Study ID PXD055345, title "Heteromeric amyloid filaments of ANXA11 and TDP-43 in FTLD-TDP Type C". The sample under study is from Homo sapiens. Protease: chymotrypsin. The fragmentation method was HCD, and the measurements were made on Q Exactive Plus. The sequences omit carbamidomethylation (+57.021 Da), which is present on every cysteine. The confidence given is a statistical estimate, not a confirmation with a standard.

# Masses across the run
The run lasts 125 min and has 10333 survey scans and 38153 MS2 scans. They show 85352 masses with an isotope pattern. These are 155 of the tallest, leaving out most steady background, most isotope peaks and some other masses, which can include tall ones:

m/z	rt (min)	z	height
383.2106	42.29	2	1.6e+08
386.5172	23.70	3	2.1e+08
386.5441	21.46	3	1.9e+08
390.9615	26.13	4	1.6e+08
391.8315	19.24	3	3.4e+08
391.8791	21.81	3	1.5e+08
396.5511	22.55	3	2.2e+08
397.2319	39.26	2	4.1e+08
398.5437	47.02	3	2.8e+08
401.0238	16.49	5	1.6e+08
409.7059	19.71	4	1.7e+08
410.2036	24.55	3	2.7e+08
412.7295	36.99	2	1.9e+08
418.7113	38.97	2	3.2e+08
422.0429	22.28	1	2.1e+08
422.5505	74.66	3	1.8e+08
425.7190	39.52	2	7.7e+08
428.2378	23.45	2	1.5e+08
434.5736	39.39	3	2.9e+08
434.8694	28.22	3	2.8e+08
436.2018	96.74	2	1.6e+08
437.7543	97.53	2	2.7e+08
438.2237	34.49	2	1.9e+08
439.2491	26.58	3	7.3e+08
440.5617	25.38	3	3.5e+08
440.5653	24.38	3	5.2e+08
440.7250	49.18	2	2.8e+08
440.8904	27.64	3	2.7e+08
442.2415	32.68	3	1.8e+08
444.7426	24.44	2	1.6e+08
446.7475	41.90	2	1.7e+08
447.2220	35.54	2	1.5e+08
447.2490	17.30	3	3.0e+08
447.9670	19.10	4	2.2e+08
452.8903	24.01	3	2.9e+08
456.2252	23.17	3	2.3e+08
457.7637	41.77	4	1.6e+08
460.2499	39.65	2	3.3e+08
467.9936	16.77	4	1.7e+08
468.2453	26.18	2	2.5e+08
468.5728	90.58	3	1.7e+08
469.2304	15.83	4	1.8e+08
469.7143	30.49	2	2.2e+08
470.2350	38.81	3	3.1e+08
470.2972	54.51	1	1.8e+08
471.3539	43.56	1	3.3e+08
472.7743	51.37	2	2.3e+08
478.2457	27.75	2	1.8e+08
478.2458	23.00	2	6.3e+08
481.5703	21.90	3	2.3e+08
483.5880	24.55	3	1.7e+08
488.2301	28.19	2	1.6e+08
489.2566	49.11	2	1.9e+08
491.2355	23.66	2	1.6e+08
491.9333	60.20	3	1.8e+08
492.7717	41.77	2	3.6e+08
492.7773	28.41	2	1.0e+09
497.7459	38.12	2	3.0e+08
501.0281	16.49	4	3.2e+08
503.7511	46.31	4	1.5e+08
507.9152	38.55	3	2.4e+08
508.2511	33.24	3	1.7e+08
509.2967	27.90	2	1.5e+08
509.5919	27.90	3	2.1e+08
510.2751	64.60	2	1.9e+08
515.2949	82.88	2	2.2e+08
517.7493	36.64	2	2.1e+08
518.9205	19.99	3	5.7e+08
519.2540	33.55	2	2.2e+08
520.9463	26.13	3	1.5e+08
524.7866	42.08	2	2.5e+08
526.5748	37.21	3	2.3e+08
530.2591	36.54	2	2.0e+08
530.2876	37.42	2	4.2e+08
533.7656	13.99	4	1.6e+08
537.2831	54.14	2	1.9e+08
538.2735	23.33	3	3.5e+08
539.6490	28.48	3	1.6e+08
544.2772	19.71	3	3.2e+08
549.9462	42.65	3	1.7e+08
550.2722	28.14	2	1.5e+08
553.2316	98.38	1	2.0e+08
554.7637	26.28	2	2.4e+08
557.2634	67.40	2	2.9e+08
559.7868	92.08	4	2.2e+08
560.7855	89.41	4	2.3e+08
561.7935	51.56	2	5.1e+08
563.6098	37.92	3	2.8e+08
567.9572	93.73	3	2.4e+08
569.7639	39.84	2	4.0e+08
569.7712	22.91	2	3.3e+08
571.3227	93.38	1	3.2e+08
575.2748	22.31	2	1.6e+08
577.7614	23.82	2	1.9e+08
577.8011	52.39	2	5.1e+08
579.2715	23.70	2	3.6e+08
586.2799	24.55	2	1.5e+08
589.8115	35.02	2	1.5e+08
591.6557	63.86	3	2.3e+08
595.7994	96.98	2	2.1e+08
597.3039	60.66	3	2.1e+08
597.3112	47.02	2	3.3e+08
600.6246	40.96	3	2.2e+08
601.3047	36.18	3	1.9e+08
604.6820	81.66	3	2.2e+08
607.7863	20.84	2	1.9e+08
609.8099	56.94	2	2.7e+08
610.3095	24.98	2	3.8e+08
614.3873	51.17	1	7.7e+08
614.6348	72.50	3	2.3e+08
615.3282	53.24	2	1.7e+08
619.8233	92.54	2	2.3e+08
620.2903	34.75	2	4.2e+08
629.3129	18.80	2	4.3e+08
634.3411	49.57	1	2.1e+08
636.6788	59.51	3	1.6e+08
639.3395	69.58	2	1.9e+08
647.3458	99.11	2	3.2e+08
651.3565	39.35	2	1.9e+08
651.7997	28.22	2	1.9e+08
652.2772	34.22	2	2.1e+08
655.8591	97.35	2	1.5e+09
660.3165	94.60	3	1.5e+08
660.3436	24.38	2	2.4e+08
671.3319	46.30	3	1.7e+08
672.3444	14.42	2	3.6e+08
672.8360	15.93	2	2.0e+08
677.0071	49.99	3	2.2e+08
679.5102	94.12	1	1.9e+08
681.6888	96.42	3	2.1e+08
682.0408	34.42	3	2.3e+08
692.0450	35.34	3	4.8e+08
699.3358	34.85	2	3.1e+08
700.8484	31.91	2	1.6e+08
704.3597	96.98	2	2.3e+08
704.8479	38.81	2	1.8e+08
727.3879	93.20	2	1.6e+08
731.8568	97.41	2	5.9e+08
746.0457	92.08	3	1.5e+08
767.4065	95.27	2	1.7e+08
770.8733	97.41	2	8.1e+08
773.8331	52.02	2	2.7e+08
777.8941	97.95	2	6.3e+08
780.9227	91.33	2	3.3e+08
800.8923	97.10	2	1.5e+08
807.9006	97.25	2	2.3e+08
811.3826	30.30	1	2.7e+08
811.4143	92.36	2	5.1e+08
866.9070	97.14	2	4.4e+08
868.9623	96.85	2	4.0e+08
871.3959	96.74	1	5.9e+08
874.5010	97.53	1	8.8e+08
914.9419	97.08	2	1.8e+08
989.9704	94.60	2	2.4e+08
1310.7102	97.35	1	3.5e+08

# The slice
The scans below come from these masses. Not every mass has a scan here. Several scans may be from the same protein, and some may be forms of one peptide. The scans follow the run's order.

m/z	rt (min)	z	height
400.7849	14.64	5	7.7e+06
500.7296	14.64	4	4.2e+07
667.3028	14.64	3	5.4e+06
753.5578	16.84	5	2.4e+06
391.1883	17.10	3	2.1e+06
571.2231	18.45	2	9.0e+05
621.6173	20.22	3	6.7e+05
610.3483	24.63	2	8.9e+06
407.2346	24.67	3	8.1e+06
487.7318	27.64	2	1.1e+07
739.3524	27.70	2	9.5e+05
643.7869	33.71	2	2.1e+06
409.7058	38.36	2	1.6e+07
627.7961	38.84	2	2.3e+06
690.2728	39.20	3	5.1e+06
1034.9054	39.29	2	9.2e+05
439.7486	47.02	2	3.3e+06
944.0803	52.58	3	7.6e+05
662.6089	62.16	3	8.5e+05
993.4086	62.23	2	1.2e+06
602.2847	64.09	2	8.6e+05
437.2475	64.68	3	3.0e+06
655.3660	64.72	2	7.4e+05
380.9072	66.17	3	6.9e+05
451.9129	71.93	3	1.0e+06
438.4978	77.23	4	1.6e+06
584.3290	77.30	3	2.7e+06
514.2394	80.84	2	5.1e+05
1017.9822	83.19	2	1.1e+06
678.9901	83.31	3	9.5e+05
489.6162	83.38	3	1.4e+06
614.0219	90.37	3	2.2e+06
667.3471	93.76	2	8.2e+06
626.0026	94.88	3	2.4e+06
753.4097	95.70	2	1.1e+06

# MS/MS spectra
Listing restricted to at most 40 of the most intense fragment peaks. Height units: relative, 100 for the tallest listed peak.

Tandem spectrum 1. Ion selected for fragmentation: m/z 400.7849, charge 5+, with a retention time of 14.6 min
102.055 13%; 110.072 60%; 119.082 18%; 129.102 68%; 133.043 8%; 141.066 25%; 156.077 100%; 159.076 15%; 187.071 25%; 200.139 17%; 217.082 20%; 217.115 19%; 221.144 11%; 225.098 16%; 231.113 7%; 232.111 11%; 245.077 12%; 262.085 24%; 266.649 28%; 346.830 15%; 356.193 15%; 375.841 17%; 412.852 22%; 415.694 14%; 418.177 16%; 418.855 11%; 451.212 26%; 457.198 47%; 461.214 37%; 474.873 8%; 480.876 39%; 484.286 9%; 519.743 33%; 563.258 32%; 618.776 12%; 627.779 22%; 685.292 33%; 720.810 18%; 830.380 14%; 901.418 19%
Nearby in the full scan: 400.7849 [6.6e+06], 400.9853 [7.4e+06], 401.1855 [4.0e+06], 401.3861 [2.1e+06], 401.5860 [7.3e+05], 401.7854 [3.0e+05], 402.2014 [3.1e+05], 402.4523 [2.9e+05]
Top hit: AKTCVADESHAGCEKSLH (99%)
Peaks accounted for: 102.055 [imm E] | 110.072 [imm H] | 133.043 [imm C(cam)] | 156.077 [y1] | 159.076 [internal AD-CO] | 187.071 [internal AD] | 200.139 [b2] | 217.082 [internal ES] | 225.098 [internal SH] | 231.113 [b4(2+)] | 245.077 [internal DE] | 262.085 [internal TC] | 346.830 [y9(3+)] | 356.193 [y3] | 375.841 [y10(3+)] | 415.694 [y7(2+)] | 418.177 [internal CEK] | 418.855 [y11(3+)] | 451.212 [y8(2+)] | 457.198 [y12(3+)] | 461.214 [b4] | 480.876 [y13(3+)] | 484.286 [y4] | 519.743 [y9(2+)] | 563.258 [y10(2+)] | 618.776 [y11-H2O(2+)] | 627.779 [y11(2+)] | 685.292 [y12(2+)] | 720.810 [y13(2+)] | 830.380 [y7] | 901.418 [y8]

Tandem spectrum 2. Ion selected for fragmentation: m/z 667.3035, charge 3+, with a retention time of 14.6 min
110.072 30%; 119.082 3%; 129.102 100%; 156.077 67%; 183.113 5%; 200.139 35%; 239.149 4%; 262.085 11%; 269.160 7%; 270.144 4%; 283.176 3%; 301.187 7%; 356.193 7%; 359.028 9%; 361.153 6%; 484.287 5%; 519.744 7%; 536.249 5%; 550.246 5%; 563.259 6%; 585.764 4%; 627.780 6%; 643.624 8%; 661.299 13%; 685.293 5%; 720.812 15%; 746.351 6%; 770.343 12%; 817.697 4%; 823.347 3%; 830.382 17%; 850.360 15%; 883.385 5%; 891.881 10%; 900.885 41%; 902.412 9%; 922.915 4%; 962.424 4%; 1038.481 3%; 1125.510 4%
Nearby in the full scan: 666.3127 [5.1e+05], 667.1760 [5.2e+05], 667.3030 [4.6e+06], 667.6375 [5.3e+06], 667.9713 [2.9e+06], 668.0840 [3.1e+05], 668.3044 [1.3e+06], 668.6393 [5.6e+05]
The same neutral mass as scan 1, in a different charge state and at about the same time. The peaks in common include that scan's y3, y4, y7, y9(2+), y10(2+), y11(2+), y12(2+) and y13(2+).
Top hit: AKTCVADESHAGCEKSLH (99%)
Peaks accounted for: 110.072 [imm H] | 156.077 [y1] | 183.113 [b2-NH3] | 200.139 [b2] | 262.085 [internal TC] | 269.160 [y2] | 283.176 [b3-H2O] | 301.187 [b3] | 356.193 [y3] | 361.153 [internal TCV] | 484.287 [y4] | 519.744 [y9(2+)] | 550.246 [b10(2+)] | 563.259 [y10(2+)] | 585.764 [b11(2+)] | 627.780 [y11(2+)] | 643.624 [y17(3+)] | 661.299 [p-H2O(3+)] | 685.293 [y12(2+)] | 720.812 [y13(2+)] | 746.351 [b7] | 770.343 [y14(2+)] | 830.382 [y7] | 850.360 [y15(2+)] | 891.881 [y16-H2O(2+)] | 900.885 [y16(2+)] | 922.915 [b17(2+)] | 962.424 [b9] | 1038.481 [y9] | 1125.510 [y10]

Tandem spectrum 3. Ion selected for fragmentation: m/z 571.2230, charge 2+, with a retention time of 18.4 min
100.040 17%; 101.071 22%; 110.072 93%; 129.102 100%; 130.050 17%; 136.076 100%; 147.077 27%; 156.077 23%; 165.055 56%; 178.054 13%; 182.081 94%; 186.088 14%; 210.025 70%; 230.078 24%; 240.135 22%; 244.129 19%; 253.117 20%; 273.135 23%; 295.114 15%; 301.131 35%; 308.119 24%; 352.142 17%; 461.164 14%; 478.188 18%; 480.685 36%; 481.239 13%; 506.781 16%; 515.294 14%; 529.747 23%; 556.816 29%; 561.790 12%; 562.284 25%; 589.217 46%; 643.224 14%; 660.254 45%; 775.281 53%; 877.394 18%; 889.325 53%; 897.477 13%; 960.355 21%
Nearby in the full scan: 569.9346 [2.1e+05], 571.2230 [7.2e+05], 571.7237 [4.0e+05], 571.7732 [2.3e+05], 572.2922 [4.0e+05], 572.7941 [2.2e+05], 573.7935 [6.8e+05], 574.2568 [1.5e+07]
Top hit: HYCQADNAY (99%)
Peaks accounted for: 101.071 [imm Q] | 110.072 [imm H] | 136.076 [imm Y] | 182.081 [y1] | 186.088 [internal NA] | 230.078 [internal DN] | 253.117 [y2] | 273.135 [a2] | 295.114 [b4(2+)] | 301.131 [b2] | 461.164 [b3] | 480.685 [b8(2+)] | 589.217 [b4] | 643.224 [b5-NH3] | 660.254 [b5] | 775.281 [b6] | 889.325 [b7] | 960.355 [b8]

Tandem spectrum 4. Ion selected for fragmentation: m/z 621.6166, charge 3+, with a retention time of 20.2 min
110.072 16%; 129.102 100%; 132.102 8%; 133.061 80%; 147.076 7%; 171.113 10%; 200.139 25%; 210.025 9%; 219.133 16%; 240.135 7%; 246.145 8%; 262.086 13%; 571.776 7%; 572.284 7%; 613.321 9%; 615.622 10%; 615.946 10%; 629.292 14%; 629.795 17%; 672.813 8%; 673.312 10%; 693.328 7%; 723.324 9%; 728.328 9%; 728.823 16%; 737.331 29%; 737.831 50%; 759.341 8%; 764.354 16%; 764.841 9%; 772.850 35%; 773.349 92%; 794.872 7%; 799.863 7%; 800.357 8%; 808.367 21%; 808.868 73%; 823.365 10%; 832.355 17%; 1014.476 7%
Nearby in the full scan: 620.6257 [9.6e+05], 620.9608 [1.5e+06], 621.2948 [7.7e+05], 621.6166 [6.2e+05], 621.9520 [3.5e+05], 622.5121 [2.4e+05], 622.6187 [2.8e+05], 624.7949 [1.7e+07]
Against scan 1, this peptide measures about 137.06 Da lighter. The peaks in common include scan 1's b2. Shifted by that mass: scan 1's y3 to 219.133 (y2 here), y7 to 693.328 (y6 here), y8 to 764.354 (y7 here).
Top hit: AKTCVADESHAGCEKSL (90%)
Peaks accounted for: 110.072 [imm H] | 132.102 [y1] | 200.139 [b2] | 219.133 [y2] | 615.946 [p-NH3(3+)] | 693.328 [y6] | 764.354 [y7] | 832.355 [y15(2+)]

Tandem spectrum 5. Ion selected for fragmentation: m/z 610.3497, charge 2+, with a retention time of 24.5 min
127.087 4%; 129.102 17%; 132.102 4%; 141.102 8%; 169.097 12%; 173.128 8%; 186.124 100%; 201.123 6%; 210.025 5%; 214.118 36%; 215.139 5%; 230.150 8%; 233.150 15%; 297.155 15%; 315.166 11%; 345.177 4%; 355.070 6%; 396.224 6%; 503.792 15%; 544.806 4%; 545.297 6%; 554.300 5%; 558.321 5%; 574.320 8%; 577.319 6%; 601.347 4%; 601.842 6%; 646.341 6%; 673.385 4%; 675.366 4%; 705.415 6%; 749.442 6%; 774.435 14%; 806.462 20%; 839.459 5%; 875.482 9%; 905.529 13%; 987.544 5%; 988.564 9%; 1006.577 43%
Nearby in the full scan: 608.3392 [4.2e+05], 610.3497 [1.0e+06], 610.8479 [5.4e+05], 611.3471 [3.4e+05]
Top hit: NVTVTKTDKTL (99%)
Peaks accounted for: 132.102 [y1] | 173.128 [internal VT-CO] | 186.124 [a2] | 201.123 [internal VT] | 214.118 [b2] | 215.139 [y2-H2O] | 230.150 [internal TK] | 233.150 [y2] | 297.155 [b3-H2O] | 315.166 [b3] | 345.177 [internal KTD] | 396.224 [b4-H2O] | 503.792 [y9(2+)] | 544.806 [b10(2+)] | 577.319 [y5] | 601.347 [p-H2O(2+)] | 705.415 [y6] | 806.462 [y7] | 905.529 [y8] | 987.544 [b9] | 988.564 [y9-H2O] | 1006.577 [y9]

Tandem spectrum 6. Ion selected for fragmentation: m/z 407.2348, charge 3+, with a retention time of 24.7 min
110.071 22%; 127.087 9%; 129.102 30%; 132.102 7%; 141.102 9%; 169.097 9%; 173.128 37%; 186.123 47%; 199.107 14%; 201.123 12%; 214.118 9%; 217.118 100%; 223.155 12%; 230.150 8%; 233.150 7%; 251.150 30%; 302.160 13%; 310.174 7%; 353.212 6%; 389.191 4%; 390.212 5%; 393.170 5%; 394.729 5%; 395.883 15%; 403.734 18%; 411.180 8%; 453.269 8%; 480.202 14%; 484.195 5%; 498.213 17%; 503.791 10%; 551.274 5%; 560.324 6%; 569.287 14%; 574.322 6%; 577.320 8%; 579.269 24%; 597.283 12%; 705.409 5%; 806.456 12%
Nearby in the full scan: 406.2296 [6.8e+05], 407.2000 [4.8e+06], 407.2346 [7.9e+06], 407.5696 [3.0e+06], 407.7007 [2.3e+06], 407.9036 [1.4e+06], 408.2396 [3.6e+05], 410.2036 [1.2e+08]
The same neutral mass as scan 5, in a different charge state and at about the same time. Shared peaks include that scan's b2, y1, y2, y5, y6, y7 and y9(2+).
Top hit: NVTVTKTDKTL (99%)
Peaks accounted for: 132.102 [y1] | 186.123 [a2] | 214.118 [b2] | 233.150 [y2] | 353.212 [y6(2+)] | 394.729 [y7-H2O(2+)] | 403.734 [y7(2+)] | 453.269 [y8(2+)] | 503.791 [y9(2+)] | 577.320 [y5] | 705.409 [y6] | 806.456 [y7]

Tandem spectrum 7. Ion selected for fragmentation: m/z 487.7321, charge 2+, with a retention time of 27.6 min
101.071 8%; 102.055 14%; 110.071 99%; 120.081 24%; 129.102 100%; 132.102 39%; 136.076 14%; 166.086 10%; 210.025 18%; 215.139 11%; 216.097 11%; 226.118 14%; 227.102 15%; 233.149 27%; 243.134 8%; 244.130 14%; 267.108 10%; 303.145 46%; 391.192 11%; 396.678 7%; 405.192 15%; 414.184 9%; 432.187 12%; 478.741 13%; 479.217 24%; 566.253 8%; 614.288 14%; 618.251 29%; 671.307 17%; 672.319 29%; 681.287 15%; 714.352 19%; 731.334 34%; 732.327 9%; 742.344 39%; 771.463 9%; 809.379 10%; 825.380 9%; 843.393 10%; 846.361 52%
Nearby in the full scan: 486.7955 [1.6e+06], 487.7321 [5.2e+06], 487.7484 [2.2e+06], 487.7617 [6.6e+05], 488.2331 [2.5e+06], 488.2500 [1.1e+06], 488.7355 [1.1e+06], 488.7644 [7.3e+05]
Top hit: KDLGEEHF (99%)
Peaks accounted for: 102.055 [imm E] | 110.071 [imm H] | 120.081 [imm F] | 166.086 [y1] | 226.118 [b2-H2O] | 227.102 [b2-NH3] | 244.130 [b2] | 267.108 [internal EH] | 303.145 [y2] | 396.678 [b7-NH3(2+)] | 405.192 [b7(2+)] | 432.187 [y3] | 479.217 [p-NH3(2+)] | 618.251 [y5] | 672.319 [b6] | 731.334 [y6] | 809.379 [b7] | 846.361 [y7]

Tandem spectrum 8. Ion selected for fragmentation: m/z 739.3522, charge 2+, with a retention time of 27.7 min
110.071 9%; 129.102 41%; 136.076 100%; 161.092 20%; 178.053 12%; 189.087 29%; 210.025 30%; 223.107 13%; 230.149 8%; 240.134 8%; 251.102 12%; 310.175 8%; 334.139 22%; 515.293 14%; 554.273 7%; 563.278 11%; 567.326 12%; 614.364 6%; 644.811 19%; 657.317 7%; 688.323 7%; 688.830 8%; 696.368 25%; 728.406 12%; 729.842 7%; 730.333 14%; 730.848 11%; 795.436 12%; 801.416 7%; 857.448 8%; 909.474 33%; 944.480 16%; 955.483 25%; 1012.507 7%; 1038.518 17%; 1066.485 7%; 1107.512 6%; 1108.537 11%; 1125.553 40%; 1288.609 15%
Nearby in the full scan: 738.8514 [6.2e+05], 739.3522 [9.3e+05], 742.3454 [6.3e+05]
Top hit: TSYSENVERTKY isolated at M+1 (99%)
Peaks accounted for: 136.076 [imm Y] | 161.092 [a2] | 189.087 [b2] | 223.107 [internal SY-CO] | 230.149 [internal TK] | 251.102 [internal SY] | 310.175 [y2] | 334.139 [b3-H2O] | 515.293 [internal ERTK] | 554.273 [y9-H2O(2+)] | 563.278 [y9(2+)] | 567.326 [y4] | 644.811 [y10(2+)] | 688.323 [y11(2+)] | 688.830 [y11(2+) M+1] | 696.368 [y5] | 729.842 [p-H2O(2+)] | 730.333 [p-NH3(2+)] | 795.436 [y6] | 909.474 [y7] | 1038.518 [y8] | 1066.485 [b9] | 1108.537 [y9-NH3] | 1125.553 [y9] | 1288.609 [y10]

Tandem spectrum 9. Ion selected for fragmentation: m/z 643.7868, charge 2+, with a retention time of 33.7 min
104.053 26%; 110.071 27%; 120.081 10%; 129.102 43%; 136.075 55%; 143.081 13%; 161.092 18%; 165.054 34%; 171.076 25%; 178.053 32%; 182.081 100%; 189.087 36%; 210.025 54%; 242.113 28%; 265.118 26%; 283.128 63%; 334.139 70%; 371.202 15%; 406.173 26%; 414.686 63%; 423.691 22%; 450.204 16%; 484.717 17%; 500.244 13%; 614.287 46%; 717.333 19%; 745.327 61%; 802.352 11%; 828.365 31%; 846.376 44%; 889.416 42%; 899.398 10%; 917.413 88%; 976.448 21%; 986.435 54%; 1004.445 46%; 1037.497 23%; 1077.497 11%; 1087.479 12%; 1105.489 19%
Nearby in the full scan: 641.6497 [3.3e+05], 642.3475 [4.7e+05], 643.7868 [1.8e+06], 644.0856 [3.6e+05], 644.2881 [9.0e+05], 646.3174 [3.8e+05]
Top hit: RVDENMTASTY (99%)
Peaks accounted for: 104.053 [imm M] | 136.075 [imm Y] | 161.092 [internal ST-CO] | 171.076 [internal ST-H2O] | 182.081 [y1] | 189.087 [internal ST] | 265.118 [y2-H2O] | 283.128 [y2] | 371.202 [b3] | 414.686 [b7-H2O(2+)] | 423.691 [b7(2+)] | 450.204 [b8-H2O(2+)] | 500.244 [b4] | 614.287 [b5] | 717.333 [a6] | 745.327 [b6] | 828.365 [b7-H2O] | 846.376 [b7] | 889.416 [a8] | 899.398 [b8-H2O] | 917.413 [b8] | 976.448 [a9] | 986.435 [b9-H2O] | 1004.445 [b9] | 1077.497 [a10] | 1087.479 [b10-H2O] | 1105.489 [b10]

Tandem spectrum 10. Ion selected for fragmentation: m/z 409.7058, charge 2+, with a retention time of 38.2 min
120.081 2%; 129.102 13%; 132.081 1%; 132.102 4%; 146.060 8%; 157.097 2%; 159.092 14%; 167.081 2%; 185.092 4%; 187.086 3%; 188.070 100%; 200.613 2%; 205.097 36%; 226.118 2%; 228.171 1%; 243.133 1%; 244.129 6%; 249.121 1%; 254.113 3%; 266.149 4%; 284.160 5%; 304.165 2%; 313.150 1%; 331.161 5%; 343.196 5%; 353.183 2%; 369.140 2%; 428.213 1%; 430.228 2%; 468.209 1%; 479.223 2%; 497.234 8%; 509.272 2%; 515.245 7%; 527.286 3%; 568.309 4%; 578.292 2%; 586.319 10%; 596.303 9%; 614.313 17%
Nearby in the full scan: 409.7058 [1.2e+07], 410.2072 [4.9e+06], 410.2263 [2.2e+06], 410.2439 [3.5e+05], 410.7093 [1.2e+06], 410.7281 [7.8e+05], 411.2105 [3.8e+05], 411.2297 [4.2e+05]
Top hit: KDSPSVW (99%)
Peaks accounted for: 159.092 [imm W] | 187.086 [y1-H2O] | 205.097 [y1] | 226.118 [b2-H2O] | 244.129 [b2] | 249.121 [b5-H2O(2+)] | 266.149 [internal PSV-H2O] | 284.160 [internal PSV] | 304.165 [y2] | 313.150 [b3-H2O] | 331.161 [b3] | 428.213 [b4] | 497.234 [b5-H2O] | 515.245 [b5] | 586.319 [a6] | 596.303 [b6-H2O] | 614.313 [b6]

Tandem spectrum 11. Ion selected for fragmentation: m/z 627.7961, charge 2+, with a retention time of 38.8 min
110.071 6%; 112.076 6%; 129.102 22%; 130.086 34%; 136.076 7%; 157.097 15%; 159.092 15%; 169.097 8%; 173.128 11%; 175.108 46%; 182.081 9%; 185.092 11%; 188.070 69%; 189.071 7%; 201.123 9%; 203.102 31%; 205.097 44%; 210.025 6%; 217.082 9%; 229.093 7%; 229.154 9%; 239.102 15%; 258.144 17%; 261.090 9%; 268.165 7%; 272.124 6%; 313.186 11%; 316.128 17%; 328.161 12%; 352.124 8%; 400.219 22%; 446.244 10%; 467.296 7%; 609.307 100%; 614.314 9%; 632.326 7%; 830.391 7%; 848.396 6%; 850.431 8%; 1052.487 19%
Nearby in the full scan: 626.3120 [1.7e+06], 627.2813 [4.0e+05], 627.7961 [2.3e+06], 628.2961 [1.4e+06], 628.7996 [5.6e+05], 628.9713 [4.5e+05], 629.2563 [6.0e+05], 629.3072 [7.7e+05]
Top hit: TTSDTKTVSEW (90%)
Peaks accounted for: 159.092 [imm W] | 175.108 [a2] | 185.092 [b2-H2O] | 203.102 [b2] | 205.097 [y1] | 272.124 [b3-H2O] | 316.128 [y2-H2O] | 850.431 [y7] | 1052.487 [y9]

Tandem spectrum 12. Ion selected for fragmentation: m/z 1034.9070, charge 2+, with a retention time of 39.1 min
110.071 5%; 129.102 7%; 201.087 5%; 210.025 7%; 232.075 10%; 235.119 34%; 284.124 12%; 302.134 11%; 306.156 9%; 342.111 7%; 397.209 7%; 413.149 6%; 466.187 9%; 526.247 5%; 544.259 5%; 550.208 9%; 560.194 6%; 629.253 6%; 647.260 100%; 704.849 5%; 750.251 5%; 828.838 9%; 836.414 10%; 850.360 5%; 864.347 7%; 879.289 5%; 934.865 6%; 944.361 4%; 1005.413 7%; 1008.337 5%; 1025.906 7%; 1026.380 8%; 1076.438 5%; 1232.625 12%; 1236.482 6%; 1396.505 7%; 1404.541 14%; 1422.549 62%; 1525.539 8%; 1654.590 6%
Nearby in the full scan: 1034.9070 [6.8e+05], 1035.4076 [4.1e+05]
Top hit: EATLEECCAKDDPHACY (99%)
Peaks accounted for: 110.071 [imm H] | 201.087 [b2] | 232.075 [internal CA] | 235.119 [internal PH] | 284.124 [b3-H2O] | 302.134 [b3] | 306.156 [internal PHA] | 342.111 [y2] | 397.209 [b4-H2O] | 413.149 [y3] | 466.187 [internal PHAC] | 526.247 [b5-H2O] | 544.259 [b5] | 550.208 [y4] | 647.260 [y5] | 828.838 [b14(2+)] | 864.347 [b15(2+)] | 934.865 [y15(2+)] | 944.361 [b16(2+)] | 1005.413 [y8] | 1025.906 [p-H2O(2+)] | 1076.438 [y9] | 1236.482 [y10] | 1396.505 [y11] | 1404.541 [b12-H2O] | 1422.549 [b12] | 1525.539 [y12] | 1654.590 [y13]

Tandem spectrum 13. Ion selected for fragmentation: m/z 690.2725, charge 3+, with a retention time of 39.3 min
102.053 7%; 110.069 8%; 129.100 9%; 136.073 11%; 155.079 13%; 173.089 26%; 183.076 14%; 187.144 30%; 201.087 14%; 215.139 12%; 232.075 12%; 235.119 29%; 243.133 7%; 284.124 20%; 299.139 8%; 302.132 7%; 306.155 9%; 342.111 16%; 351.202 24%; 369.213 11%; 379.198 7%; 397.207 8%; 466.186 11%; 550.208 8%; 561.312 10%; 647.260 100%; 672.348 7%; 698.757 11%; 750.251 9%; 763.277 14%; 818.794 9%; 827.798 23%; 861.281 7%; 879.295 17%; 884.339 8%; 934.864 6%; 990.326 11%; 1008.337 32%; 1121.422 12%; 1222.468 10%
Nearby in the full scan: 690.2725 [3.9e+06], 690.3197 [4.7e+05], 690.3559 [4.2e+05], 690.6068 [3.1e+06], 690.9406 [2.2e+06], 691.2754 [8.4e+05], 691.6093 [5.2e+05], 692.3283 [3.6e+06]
The same neutral mass as scan 12, in a different charge state and at about the same time. Recurring here: that scan's b2, b3, y2, y4, y5 and y15(2+).
Top hit: EATLEECCAKDDPHACY (99%)
Peaks accounted for: 102.053 [a1] | 110.069 [imm H] | 136.073 [imm Y] | 173.089 [a2] | 183.076 [b2-H2O] | 187.144 [internal TL-CO] | 201.087 [b2] | 215.139 [internal TL] | 232.075 [internal CA] | 235.119 [internal PH] | 243.133 [internal LE] | 284.124 [b3-H2O] | 302.132 [b3] | 306.155 [internal PHA] | 342.111 [y2] | 397.207 [b4-H2O] | 466.186 [internal PHAC] | 550.208 [y4] | 647.260 [y5] | 698.757 [y11(2+)] | 763.277 [y12(2+)] | 818.794 [y13-H2O(2+)] | 827.798 [y13(2+)] | 884.339 [y14(2+)] | 934.864 [y15(2+)]

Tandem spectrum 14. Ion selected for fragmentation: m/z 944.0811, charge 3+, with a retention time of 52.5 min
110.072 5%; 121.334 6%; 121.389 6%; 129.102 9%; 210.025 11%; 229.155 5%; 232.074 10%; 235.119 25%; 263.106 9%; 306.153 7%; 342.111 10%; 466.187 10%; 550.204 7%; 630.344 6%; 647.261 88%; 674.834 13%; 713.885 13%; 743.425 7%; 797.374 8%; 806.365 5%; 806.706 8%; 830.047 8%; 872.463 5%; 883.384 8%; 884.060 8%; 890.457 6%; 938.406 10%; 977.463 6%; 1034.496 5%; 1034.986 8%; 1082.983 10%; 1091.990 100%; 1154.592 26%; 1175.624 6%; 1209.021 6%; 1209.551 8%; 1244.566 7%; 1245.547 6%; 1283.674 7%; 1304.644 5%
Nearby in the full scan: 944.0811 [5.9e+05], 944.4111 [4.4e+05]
Top hit: RLAKEYEATLEECCAKDDPHACY isolated at M+1 (90%)
Peaks accounted for: 110.072 [imm H] | 232.074 [internal CA] | 235.119 [internal PH] | 306.153 [internal PHA] | 342.111 [y2] | 466.187 [internal PHAC] | 550.204 [y4] | 647.261 [y5] | 743.425 [b6-H2O] | 797.374 [b13(2+)] | 872.463 [b7-H2O] | 890.457 [b7] | 1034.496 [b17(2+)] | 1082.983 [b18-H2O(2+)] | 1091.990 [b18(2+)] | 1175.624 [b10] | 1244.566 [b21(2+)]

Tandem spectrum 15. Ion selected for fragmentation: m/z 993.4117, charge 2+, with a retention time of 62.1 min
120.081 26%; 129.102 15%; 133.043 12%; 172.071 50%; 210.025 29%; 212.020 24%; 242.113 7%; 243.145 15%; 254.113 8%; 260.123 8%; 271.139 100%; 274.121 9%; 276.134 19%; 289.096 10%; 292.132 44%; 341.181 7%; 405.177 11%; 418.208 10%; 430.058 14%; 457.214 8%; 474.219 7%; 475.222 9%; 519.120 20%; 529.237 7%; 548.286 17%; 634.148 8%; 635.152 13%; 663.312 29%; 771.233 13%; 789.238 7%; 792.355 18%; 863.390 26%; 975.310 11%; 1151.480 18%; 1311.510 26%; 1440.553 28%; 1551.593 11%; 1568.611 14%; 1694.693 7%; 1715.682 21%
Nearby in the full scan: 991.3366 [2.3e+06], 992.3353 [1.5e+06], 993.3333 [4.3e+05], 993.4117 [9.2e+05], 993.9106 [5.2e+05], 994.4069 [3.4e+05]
Top hit: NGVFQECCQAEDKGACL (99%)
Peaks accounted for: 120.081 [imm F] | 133.043 [imm C(cam)] | 172.071 [b2] | 243.145 [a3] | 254.113 [b3-NH3] | 271.139 [b3] | 274.121 [y2-H2O] | 276.134 [internal FQ] | 289.096 [internal CQ] | 292.132 [y2] | 405.177 [internal FQE] | 418.208 [b4] | 529.237 [b5-NH3] | 548.286 [y5] | 663.312 [y6] | 792.355 [y7] | 863.390 [y8] | 1151.480 [y10] | 1311.510 [y11] | 1440.553 [y12] | 1551.593 [y13-NH3] | 1568.611 [y13] | 1694.693 [b15] | 1715.682 [y14]

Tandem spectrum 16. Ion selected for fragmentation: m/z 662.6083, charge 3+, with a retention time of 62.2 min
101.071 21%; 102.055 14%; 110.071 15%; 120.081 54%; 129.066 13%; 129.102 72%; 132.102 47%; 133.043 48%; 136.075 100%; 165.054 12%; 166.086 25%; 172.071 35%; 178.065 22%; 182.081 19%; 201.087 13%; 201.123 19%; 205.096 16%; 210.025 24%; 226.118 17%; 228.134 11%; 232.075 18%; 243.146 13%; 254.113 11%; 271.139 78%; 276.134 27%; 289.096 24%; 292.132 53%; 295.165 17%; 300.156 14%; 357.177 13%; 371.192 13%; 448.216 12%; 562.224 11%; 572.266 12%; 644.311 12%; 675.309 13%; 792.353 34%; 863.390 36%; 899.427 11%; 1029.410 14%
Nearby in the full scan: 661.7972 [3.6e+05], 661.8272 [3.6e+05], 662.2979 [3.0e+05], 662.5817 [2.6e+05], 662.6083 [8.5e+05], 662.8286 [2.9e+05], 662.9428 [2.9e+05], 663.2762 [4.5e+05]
Same neutral mass as scan 15, at another charge and at about the same time. Shared peaks include scan 15's b2, b3, y2, y7 and y8.
Top hit: NGVFQECCQAEDKGACL (90%)
Peaks accounted for: 101.071 [imm Q] | 102.055 [imm E] | 120.081 [imm F] | 132.102 [y1] | 133.043 [imm C(cam)] | 172.071 [b2] | 243.146 [a3] | 254.113 [b3-NH3] | 271.139 [b3] | 289.096 [internal GAC] | 292.132 [y2] | 675.309 [b6] | 792.353 [y7] | 863.390 [y8]

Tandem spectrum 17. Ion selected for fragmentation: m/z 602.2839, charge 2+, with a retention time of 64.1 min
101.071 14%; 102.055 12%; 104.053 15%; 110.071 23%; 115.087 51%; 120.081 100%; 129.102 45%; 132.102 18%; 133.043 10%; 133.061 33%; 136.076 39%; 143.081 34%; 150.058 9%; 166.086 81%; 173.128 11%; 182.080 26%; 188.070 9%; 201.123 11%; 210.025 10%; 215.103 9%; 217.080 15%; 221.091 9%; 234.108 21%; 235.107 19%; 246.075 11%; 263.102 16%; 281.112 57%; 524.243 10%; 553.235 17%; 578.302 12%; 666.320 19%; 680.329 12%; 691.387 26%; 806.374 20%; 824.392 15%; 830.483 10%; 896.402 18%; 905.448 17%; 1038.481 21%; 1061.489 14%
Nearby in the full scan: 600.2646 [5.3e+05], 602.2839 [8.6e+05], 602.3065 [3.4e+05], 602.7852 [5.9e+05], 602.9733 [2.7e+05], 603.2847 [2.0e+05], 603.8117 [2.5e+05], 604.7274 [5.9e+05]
Top hit: AASEGHLGTVDF (99%)
Peaks accounted for: 102.055 [imm E] | 110.071 [imm H] | 115.087 [a2] | 120.081 [imm F] | 143.081 [b2] | 166.086 [y1] | 173.128 [internal TV-CO] | 201.123 [internal TV] | 215.103 [internal VD] | 217.080 [internal SE] | 263.102 [y2-H2O] | 281.112 [y2] | 553.235 [b6] | 666.320 [b7] | 806.374 [b9-H2O] | 824.392 [b9] | 905.448 [b10-H2O] | 1038.481 [b11] | 1061.489 [y10]

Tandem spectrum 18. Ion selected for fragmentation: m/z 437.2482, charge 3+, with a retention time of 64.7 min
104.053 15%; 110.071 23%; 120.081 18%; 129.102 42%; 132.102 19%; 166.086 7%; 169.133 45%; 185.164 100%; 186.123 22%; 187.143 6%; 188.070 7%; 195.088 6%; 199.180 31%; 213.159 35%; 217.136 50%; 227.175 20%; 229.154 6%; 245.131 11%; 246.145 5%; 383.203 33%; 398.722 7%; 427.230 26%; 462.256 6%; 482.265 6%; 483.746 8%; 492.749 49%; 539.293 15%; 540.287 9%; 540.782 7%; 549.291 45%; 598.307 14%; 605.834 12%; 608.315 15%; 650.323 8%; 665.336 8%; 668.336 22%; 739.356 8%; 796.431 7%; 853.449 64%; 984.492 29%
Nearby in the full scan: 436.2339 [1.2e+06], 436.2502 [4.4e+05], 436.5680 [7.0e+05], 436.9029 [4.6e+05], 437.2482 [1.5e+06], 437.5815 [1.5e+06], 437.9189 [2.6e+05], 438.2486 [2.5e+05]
Top hit: VLLMGKEGVHGGL (99%)
Peaks accounted for: 104.053 [imm M] | 110.071 [imm H] | 132.102 [y1] | 185.164 [a2] | 186.123 [internal GK] | 195.088 [internal HG] | 199.180 [internal LL-CO] | 213.159 [b2] | 217.136 [internal LM-CO] | 227.175 [internal LL] | 245.131 [internal LM] | 246.145 [y3] | 383.203 [y4] | 398.722 [y8(2+)] | 427.230 [y9(2+)] | 483.746 [y10-H2O(2+)] | 492.749 [y10(2+)] | 539.293 [y6] | 540.287 [y11-H2O(2+)] | 540.782 [y11-NH3(2+)] | 549.291 [y11(2+)] | 605.834 [y12(2+)] | 650.323 [y7-H2O] | 668.336 [y7] | 796.431 [y8] | 853.449 [y9] | 984.492 [y10]

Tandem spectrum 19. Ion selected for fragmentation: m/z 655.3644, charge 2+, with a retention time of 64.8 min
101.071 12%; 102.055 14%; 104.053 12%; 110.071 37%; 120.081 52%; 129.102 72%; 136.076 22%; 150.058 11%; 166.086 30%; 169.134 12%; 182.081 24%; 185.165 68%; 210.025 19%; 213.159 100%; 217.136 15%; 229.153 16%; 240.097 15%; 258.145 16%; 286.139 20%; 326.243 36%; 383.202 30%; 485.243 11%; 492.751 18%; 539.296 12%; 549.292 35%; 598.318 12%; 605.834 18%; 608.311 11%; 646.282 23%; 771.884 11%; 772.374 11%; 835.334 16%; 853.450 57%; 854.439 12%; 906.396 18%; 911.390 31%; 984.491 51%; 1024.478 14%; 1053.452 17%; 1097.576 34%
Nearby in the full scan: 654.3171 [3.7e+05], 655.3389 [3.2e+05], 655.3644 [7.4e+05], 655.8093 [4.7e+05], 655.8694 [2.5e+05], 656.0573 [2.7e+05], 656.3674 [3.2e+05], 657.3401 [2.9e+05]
Same neutral mass as scan 18, at another charge and at about the same time. The peaks in common include that scan's b2, y4, y6, y9, y10, y10(2+), y11(2+) and y12(2+).
Top hit: VLLMGKEGVHGGL (90%)
Peaks accounted for: 102.055 [imm E] | 104.053 [imm M] | 110.071 [imm H] | 185.165 [a2] | 213.159 [b2] | 258.145 [internal KE] | 286.139 [internal EGV] | 326.243 [b3] | 383.202 [y4] | 492.751 [y10(2+)] | 539.296 [y6] | 549.292 [y11(2+)] | 605.834 [y12(2+)] | 853.450 [y9] | 984.491 [y10] | 1097.576 [y11]

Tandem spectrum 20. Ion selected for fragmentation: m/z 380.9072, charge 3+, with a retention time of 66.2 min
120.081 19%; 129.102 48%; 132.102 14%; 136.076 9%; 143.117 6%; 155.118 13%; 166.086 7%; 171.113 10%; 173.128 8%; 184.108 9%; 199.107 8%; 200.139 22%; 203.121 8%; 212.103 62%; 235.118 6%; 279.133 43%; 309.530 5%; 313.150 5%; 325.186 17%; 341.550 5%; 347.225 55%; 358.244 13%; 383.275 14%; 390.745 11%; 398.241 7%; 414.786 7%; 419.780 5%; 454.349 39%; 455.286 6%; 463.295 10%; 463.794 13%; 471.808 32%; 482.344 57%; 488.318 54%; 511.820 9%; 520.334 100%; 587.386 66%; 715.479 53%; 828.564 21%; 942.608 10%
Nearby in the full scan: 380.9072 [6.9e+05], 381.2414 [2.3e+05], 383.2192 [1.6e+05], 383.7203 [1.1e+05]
Top hit: TPNIKVSRLL (99%)
Peaks accounted for: 132.102 [y1] | 171.113 [a2] | 184.108 [internal PN-CO] | 199.107 [b2] | 212.103 [internal PN] | 313.150 [b3] | 325.186 [internal PNI] | 347.225 [y9(3+)] | 358.244 [y6(2+)] | 383.275 [y3-H2O] | 414.786 [y7(2+)] | 463.295 [y8-NH3(2+)] | 471.808 [y8(2+)] | 488.318 [y4] | 511.820 [y9-NH3(2+)] | 520.334 [y9(2+)] | 587.386 [y5] | 715.479 [y6] | 828.564 [y7] | 942.608 [y8]

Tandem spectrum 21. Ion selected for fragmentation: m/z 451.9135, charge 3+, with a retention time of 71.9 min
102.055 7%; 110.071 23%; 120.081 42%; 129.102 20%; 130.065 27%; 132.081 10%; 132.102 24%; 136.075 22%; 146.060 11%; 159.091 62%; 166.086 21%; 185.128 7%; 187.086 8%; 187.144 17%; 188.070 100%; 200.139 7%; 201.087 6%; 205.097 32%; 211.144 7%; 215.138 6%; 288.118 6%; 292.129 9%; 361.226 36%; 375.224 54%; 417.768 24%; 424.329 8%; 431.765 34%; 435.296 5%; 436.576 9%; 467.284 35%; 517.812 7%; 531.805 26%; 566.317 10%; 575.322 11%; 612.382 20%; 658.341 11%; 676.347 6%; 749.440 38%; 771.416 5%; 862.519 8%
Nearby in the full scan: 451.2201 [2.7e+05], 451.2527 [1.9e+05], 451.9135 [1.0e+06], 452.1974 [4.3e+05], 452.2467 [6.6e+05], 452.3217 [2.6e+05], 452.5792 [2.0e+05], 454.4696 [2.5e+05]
Top hit: LTRLQHLAESW (99%)
Peaks accounted for: 102.055 [imm E] | 110.071 [imm H] | 159.091 [imm W] | 185.128 [internal LA] | 187.086 [y1-H2O] | 187.144 [a2] | 201.087 [internal AE] | 205.097 [y1] | 215.138 [b2] | 288.118 [internal AES] | 292.129 [y2] | 375.224 [b6(2+)] | 431.765 [b7(2+)] | 467.284 [b8(2+)] | 531.805 [b9(2+)] | 566.317 [b10-H2O(2+)] | 575.322 [b10(2+)] | 612.382 [b5] | 749.440 [b6] | 862.519 [b7]

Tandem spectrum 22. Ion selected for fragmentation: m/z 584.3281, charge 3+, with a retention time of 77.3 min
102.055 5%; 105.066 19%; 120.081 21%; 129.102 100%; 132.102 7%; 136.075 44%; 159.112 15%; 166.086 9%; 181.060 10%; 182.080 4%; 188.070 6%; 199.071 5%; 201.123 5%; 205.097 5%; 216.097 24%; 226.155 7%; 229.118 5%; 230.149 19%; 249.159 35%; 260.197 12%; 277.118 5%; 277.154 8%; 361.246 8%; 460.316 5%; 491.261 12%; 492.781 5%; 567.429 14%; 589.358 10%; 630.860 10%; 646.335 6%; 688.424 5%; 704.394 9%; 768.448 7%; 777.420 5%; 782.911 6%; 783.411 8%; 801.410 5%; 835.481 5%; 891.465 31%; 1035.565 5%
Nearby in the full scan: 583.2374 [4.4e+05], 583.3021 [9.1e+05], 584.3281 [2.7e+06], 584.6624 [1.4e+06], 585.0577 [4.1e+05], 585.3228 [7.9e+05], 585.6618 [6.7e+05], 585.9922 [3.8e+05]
Top hit: SQKFPKAEFVEVTKL (99%)
Peaks accounted for: 102.055 [imm E] | 120.081 [imm F] | 132.102 [y1] | 199.071 [b2-NH3] | 216.097 [b2] | 260.197 [y2] | 361.246 [y3] | 460.316 [y4] | 491.261 [b4] | 589.358 [y5] | 630.860 [y11(2+)] | 646.335 [b11(2+)] | 688.424 [y6] | 704.394 [y12(2+)] | 768.448 [y13(2+)] | 835.481 [y7] | 1035.565 [y9]

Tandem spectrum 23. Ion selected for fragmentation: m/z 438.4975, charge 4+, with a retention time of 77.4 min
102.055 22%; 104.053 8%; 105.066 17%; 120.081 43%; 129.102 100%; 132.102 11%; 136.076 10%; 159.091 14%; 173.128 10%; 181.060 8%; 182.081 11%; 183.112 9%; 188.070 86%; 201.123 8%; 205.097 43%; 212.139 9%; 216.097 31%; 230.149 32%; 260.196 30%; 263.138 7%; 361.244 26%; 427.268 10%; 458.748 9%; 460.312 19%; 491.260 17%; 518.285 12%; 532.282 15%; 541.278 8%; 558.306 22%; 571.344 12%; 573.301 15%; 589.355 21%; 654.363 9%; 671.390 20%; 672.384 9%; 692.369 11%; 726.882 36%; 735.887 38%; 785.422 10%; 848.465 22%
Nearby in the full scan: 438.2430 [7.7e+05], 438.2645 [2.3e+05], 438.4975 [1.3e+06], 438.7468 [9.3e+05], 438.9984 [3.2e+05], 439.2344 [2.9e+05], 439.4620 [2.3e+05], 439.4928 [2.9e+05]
The same neutral mass as scan 22, in a different charge state and at about the same time. Recurring here: scan 22's b2, b4, y1, y2, y3, y4 and y5.
Top hit: SQKFPKAEFVEVTKL (99%)
Peaks accounted for: 102.055 [imm E] | 120.081 [imm F] | 132.102 [y1] | 216.097 [b2] | 260.196 [y2] | 361.244 [y3] | 458.748 [b8(2+)] | 460.312 [y4] | 491.260 [b4] | 518.285 [y9(2+)] | 532.282 [b9(2+)] | 571.344 [y5-H2O] | 573.301 [b10-NH3(2+)] | 589.355 [y5] | 671.390 [y6-NH3]

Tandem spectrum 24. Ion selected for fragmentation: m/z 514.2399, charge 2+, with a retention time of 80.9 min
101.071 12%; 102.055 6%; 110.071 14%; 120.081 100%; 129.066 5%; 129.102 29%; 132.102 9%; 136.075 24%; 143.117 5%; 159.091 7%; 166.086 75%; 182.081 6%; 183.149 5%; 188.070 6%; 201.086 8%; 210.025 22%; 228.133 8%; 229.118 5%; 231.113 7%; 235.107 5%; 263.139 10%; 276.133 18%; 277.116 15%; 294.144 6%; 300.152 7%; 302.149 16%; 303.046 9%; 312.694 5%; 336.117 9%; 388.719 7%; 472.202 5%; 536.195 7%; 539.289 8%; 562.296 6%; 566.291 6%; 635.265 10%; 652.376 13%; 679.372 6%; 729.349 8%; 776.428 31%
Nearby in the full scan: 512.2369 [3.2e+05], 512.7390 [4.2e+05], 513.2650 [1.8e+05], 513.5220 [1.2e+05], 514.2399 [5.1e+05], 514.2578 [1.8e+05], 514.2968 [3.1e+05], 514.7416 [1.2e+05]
Top hit: YGDAEVVQF (95%)
Peaks accounted for: 101.071 [imm Q] | 102.055 [imm E] | 120.081 [imm F] | 136.075 [imm Y] | 166.086 [y1] | 201.086 [internal AE] | 228.133 [internal VQ] | 229.118 [internal EV] | 276.133 [y2-H2O] | 277.116 [y2-NH3] | 294.144 [y2] | 300.152 [internal AEV] | 336.117 [b3] | 536.195 [b5] | 635.265 [b6]

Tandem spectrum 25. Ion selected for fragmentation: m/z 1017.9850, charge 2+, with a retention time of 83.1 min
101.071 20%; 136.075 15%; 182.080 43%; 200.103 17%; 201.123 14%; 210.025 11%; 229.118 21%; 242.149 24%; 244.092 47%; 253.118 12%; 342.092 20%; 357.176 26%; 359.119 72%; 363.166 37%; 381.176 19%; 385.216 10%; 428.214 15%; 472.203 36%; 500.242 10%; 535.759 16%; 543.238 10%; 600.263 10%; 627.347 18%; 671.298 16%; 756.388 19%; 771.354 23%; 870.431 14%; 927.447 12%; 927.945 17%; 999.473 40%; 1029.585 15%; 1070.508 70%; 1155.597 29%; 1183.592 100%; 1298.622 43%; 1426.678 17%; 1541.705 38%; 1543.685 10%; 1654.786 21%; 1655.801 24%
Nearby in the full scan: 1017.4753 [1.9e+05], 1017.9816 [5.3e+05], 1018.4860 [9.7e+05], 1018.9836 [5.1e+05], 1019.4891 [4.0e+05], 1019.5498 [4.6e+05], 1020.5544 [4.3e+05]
Top hit: LDRLEENEAIDQDLQAY (99%)
Peaks accounted for: 101.071 [imm Q] | 136.075 [imm Y] | 182.080 [y1] | 200.103 [internal QA] | 201.123 [a2] | 229.118 [b2] | 242.149 [internal LQ] | 244.092 [internal EN] | 253.118 [y2] | 357.176 [internal IDQ] | 359.119 [internal DQD] | 363.166 [y3-H2O] | 381.176 [y3] | 385.216 [b3] | 428.214 [internal NEAI] | 472.203 [internal IDQD] | 500.242 [b8(2+)] | 535.759 [b9(2+)] | 627.347 [b5] | 756.388 [b6] | 771.354 [b13(2+)] | 870.431 [b7] | 927.447 [b16(2+)] | 927.945 [b16(2+) M+1] | 999.473 [b8] | 1070.508 [b9] | 1155.597 [a10] | 1183.592 [b10] | 1298.622 [b11] | 1426.678 [b12] | 1541.705 [b13] | 1654.786 [b14] | 1655.801 [b14 M+1]

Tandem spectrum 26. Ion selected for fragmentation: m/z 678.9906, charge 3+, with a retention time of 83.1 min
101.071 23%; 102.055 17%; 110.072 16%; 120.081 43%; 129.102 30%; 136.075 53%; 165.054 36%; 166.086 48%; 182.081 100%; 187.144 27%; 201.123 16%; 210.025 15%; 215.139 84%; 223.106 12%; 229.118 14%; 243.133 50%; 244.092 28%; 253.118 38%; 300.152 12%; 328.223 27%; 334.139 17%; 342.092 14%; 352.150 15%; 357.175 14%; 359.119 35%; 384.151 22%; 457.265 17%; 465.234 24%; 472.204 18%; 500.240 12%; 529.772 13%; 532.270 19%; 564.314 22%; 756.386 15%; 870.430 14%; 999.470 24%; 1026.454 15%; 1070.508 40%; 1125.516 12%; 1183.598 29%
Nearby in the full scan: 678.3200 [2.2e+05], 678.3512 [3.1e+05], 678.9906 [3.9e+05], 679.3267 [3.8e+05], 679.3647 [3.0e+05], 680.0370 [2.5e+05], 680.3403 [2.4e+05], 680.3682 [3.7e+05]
Same neutral mass as scan 25, at another charge and at about the same time. The peaks in common include scan 25's b6, b7, b8, b8(2+), b9, b10, y1 and y2.
Top hit: LDRLEENEAIDQDLQAY (99%)
Peaks accounted for: 101.071 [imm Q] | 102.055 [imm E] | 136.075 [imm Y] | 182.081 [y1] | 201.123 [a2] | 229.118 [b2] | 253.118 [y2] | 300.152 [internal AID] | 357.175 [internal IDQ] | 359.119 [internal DQD] | 472.204 [internal IDQD] | 500.240 [b8(2+)] | 756.386 [b6] | 870.430 [b7] | 999.470 [b8] | 1070.508 [b9] | 1183.598 [b10]

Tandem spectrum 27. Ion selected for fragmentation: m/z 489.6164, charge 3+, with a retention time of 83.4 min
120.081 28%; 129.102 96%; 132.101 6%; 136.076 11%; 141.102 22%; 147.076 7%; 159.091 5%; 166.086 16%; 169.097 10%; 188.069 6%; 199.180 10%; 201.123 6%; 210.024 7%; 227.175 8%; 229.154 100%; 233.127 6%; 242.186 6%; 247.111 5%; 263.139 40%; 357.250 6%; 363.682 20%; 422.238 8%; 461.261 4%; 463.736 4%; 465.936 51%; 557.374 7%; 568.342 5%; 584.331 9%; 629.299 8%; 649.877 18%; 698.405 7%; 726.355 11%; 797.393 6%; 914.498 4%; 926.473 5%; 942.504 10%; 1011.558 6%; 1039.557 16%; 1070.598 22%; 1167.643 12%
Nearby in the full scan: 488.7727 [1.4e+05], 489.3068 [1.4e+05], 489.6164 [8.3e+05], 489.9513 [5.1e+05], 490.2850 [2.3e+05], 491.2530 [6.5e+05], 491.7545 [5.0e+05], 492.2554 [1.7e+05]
Top hit: APYRPPDISLKPL (99%)
Peaks accounted for: 132.101 [y1] | 136.076 [imm Y] | 141.102 [a2] | 169.097 [b2] | 229.154 [y2] | 357.250 [y3] | 465.936 [y12(3+)] | 557.374 [y5] | 568.342 [y10(2+)] | 649.877 [y11(2+)] | 698.405 [y12(2+)] | 726.355 [internal PYRPPD] | 797.393 [b7]

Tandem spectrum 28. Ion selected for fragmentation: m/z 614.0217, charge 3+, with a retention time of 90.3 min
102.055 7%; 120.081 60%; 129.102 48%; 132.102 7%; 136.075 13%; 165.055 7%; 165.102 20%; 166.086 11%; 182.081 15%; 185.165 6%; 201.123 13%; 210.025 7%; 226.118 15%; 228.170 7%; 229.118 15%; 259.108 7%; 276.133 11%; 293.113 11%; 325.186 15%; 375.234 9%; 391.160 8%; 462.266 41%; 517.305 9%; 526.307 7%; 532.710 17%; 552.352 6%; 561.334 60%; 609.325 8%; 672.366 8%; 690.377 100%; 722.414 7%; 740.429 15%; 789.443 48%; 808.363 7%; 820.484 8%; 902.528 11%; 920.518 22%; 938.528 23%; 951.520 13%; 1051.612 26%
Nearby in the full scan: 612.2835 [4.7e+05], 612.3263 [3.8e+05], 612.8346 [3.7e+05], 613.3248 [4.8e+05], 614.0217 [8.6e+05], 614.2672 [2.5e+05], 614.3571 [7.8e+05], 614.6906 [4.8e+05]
Top hit: KVPQVSTPTLVEVSRSL (99%)
Peaks accounted for: 102.055 [imm E] | 132.102 [y1] | 201.123 [y2-H2O] | 226.118 [internal PQ] | 228.170 [b2] | 229.118 [internal VE] | 325.186 [internal VPQ] | 375.234 [y3] | 462.266 [y4] | 517.305 [b10-H2O(2+)] | 526.307 [b10(2+)] | 552.352 [b5] | 561.334 [y5] | 672.366 [y6-H2O] | 690.377 [y6] | 722.414 [b7-H2O] | 740.429 [b7] | 789.443 [y7] | 902.528 [y8] | 920.518 [b9-H2O] | 938.528 [b9] | 1051.612 [b10]

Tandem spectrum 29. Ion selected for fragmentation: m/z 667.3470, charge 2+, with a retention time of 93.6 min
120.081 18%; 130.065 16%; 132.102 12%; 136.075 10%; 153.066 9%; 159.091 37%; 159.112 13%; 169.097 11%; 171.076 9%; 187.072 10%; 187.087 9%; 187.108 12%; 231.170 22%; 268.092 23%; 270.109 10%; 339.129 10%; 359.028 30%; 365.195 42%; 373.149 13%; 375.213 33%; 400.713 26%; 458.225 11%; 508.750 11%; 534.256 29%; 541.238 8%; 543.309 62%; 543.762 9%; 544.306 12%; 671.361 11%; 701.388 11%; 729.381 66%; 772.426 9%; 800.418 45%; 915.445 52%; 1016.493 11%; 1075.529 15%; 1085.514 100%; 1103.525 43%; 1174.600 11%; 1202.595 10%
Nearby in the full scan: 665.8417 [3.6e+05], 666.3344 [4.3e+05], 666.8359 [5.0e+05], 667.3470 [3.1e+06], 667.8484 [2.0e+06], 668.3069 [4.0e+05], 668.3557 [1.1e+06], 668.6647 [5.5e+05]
Top hit: no peptide assigned

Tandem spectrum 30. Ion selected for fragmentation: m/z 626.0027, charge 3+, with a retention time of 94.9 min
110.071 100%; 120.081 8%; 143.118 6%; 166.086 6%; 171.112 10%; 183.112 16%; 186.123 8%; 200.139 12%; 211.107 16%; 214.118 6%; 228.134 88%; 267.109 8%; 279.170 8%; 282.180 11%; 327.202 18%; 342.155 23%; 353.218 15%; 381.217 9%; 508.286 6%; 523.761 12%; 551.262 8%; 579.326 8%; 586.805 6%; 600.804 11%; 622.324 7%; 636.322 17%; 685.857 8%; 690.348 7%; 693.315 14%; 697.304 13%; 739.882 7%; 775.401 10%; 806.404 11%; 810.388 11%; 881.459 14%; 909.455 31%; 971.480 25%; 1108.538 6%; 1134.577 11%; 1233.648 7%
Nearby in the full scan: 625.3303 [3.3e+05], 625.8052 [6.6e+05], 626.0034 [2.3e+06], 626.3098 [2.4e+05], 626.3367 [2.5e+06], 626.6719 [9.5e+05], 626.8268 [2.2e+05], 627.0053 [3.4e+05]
Top hit: LNVAVASLHPLTDEHIF (99%)
Peaks accounted for: 110.071 [imm H] | 120.081 [imm F] | 143.118 [internal VA-CO] | 166.086 [y1] | 171.112 [internal VA] | 186.123 [internal NV-CO] | 200.139 [a2] | 211.107 [b2-NH3] | 214.118 [internal NV] | 228.134 [b2] | 267.109 [internal EH] | 279.170 [y2] | 327.202 [b3] | 690.348 [y12(2+)] | 693.315 [internal PLTDEH] | 739.882 [y13(2+)] | 775.401 [y14(2+)] | 971.480 [y8] | 1108.538 [y9]

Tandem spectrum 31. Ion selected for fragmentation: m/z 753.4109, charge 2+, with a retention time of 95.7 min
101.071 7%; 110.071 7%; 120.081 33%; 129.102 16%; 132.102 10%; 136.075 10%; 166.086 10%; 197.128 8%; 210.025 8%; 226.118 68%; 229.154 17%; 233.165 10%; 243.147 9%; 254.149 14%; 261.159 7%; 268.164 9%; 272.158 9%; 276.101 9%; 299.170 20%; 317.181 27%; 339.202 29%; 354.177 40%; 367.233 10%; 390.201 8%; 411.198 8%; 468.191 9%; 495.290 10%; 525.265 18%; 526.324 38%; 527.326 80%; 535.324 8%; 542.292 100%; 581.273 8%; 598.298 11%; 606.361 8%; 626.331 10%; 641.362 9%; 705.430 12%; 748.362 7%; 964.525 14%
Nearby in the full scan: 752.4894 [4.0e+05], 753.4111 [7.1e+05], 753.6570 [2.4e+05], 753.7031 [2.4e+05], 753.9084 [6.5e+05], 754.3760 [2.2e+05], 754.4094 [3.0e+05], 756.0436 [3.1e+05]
Top hit: QMPQLPVAVPQQGL (90%)
Peaks accounted for: 101.071 [a1] | 132.102 [y1] | 268.164 [internal PVA] | 299.170 [y3-H2O] | 317.181 [y3] | 339.202 [internal PQL] | 354.177 [internal PQQ] | 367.233 [internal PVAV] | 411.198 [internal PQQG] | 468.191 [b4-NH3] | 525.265 [y5-NH3] | 535.324 [internal PQLPV] | 542.292 [y5] | 581.273 [b5-NH3] | 598.298 [b5] | 606.361 [internal PQLPVA] | 641.362 [y6] | 964.525 [b9]

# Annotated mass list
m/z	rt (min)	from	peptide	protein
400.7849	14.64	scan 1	AKTCVADESHAGCEKSLH	ALB of Bos taurus, a contaminant
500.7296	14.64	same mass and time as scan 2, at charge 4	AKTCVADESHAGCEKSLH	ALB of Bos taurus, a contaminant
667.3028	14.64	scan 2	AKTCVADESHAGCEKSLH	ALB of Bos taurus, a contaminant
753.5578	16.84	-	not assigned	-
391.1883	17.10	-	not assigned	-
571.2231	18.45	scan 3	HYCQADNAY	TANC2
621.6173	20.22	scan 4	AKTCVADESHAGCEKSL	ALB of Bos taurus, a contaminant
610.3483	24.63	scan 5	NVTVTKTDKTL	PFN1
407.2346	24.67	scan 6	NVTVTKTDKTL	PFN1
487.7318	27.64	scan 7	KDLGEEHF	ALB of Bos taurus, a contaminant
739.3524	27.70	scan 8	TSYSENVERTKY isolated at M+1	TANC2
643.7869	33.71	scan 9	RVDENMTASTY	TANC2
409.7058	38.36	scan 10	KDSPSVW	PFN1
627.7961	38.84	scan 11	TTSDTKTVSEW	HUWE1
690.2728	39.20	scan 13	EATLEECCAKDDPHACY	ALB of Bos taurus, a contaminant
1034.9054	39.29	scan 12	EATLEECCAKDDPHACY	ALB of Bos taurus, a contaminant
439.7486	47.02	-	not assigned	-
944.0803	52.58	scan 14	RLAKEYEATLEECCAKDDPHACY isolated at M+1	ALB of Bos taurus, a contaminant
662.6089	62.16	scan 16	NGVFQECCQAEDKGACL	ALB of Bos taurus, a contaminant
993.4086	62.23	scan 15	NGVFQECCQAEDKGACL	ALB of Bos taurus, a contaminant
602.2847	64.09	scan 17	AASEGHLGTVDF	TANC2
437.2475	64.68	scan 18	VLLMGKEGVHGGL	PFN1
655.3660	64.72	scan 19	VLLMGKEGVHGGL	PFN1
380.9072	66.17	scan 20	TPNIKVSRLL	TANC2
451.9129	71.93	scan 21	LTRLQHLAESW	HUWE1
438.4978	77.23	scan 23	SQKFPKAEFVEVTKL	ALB of Bos taurus, a contaminant
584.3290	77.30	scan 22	SQKFPKAEFVEVTKL	ALB of Bos taurus, a contaminant
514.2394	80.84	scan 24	YGDAEVVQF	TANC2
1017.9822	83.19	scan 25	LDRLEENEAIDQDLQAY	TANC2
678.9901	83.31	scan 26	LDRLEENEAIDQDLQAY	TANC2
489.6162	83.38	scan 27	APYRPPDISLKPL	TANC2
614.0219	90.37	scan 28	KVPQVSTPTLVEVSRSL	ALB of Bos taurus, a contaminant
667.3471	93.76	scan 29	not assigned	-
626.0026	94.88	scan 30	LNVAVASLHPLTDEHIF	TANC2
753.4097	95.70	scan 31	QMPQLPVAVPQQGL	TANC2

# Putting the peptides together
- Scans 1, 2, 4, 7, 12, 13, 14, 15, 16, 22, 23 and 28: 8 peptides of Albumin (ALB, P02769, Bos taurus), a common contaminant. These scans cover residues 36-43, 74-91, 185-201, 243-257, 371-393 and 437-453 of its 607 residues.
- Scans 3, 8, 9, 17, 20, 24, 25, 26, 27, 30 and 31: 10 peptides of Protein TANC2 (TANC2, Q9HCD6). These scans cover residues 186-197, 227-237, 316-328, 456-464, 597-613, 708-724, 860-869, 1107-1118, 1176-1184 and 1590-1603 of its 1990 residues.
- Scans 5, 6, 10, 18 and 19: 3 peptides of Profilin-1 (PFN1, P07737). These scans cover residues 26-32 and 100-123 of its 140 residues.
- Scans 11 and 21: 2 peptides of E3 ubiquitin-protein ligase HUWE1 (HUWE1, Q7Z6Z7). These scans cover residues 160-170 and 1503-1513 of its 4374 residues.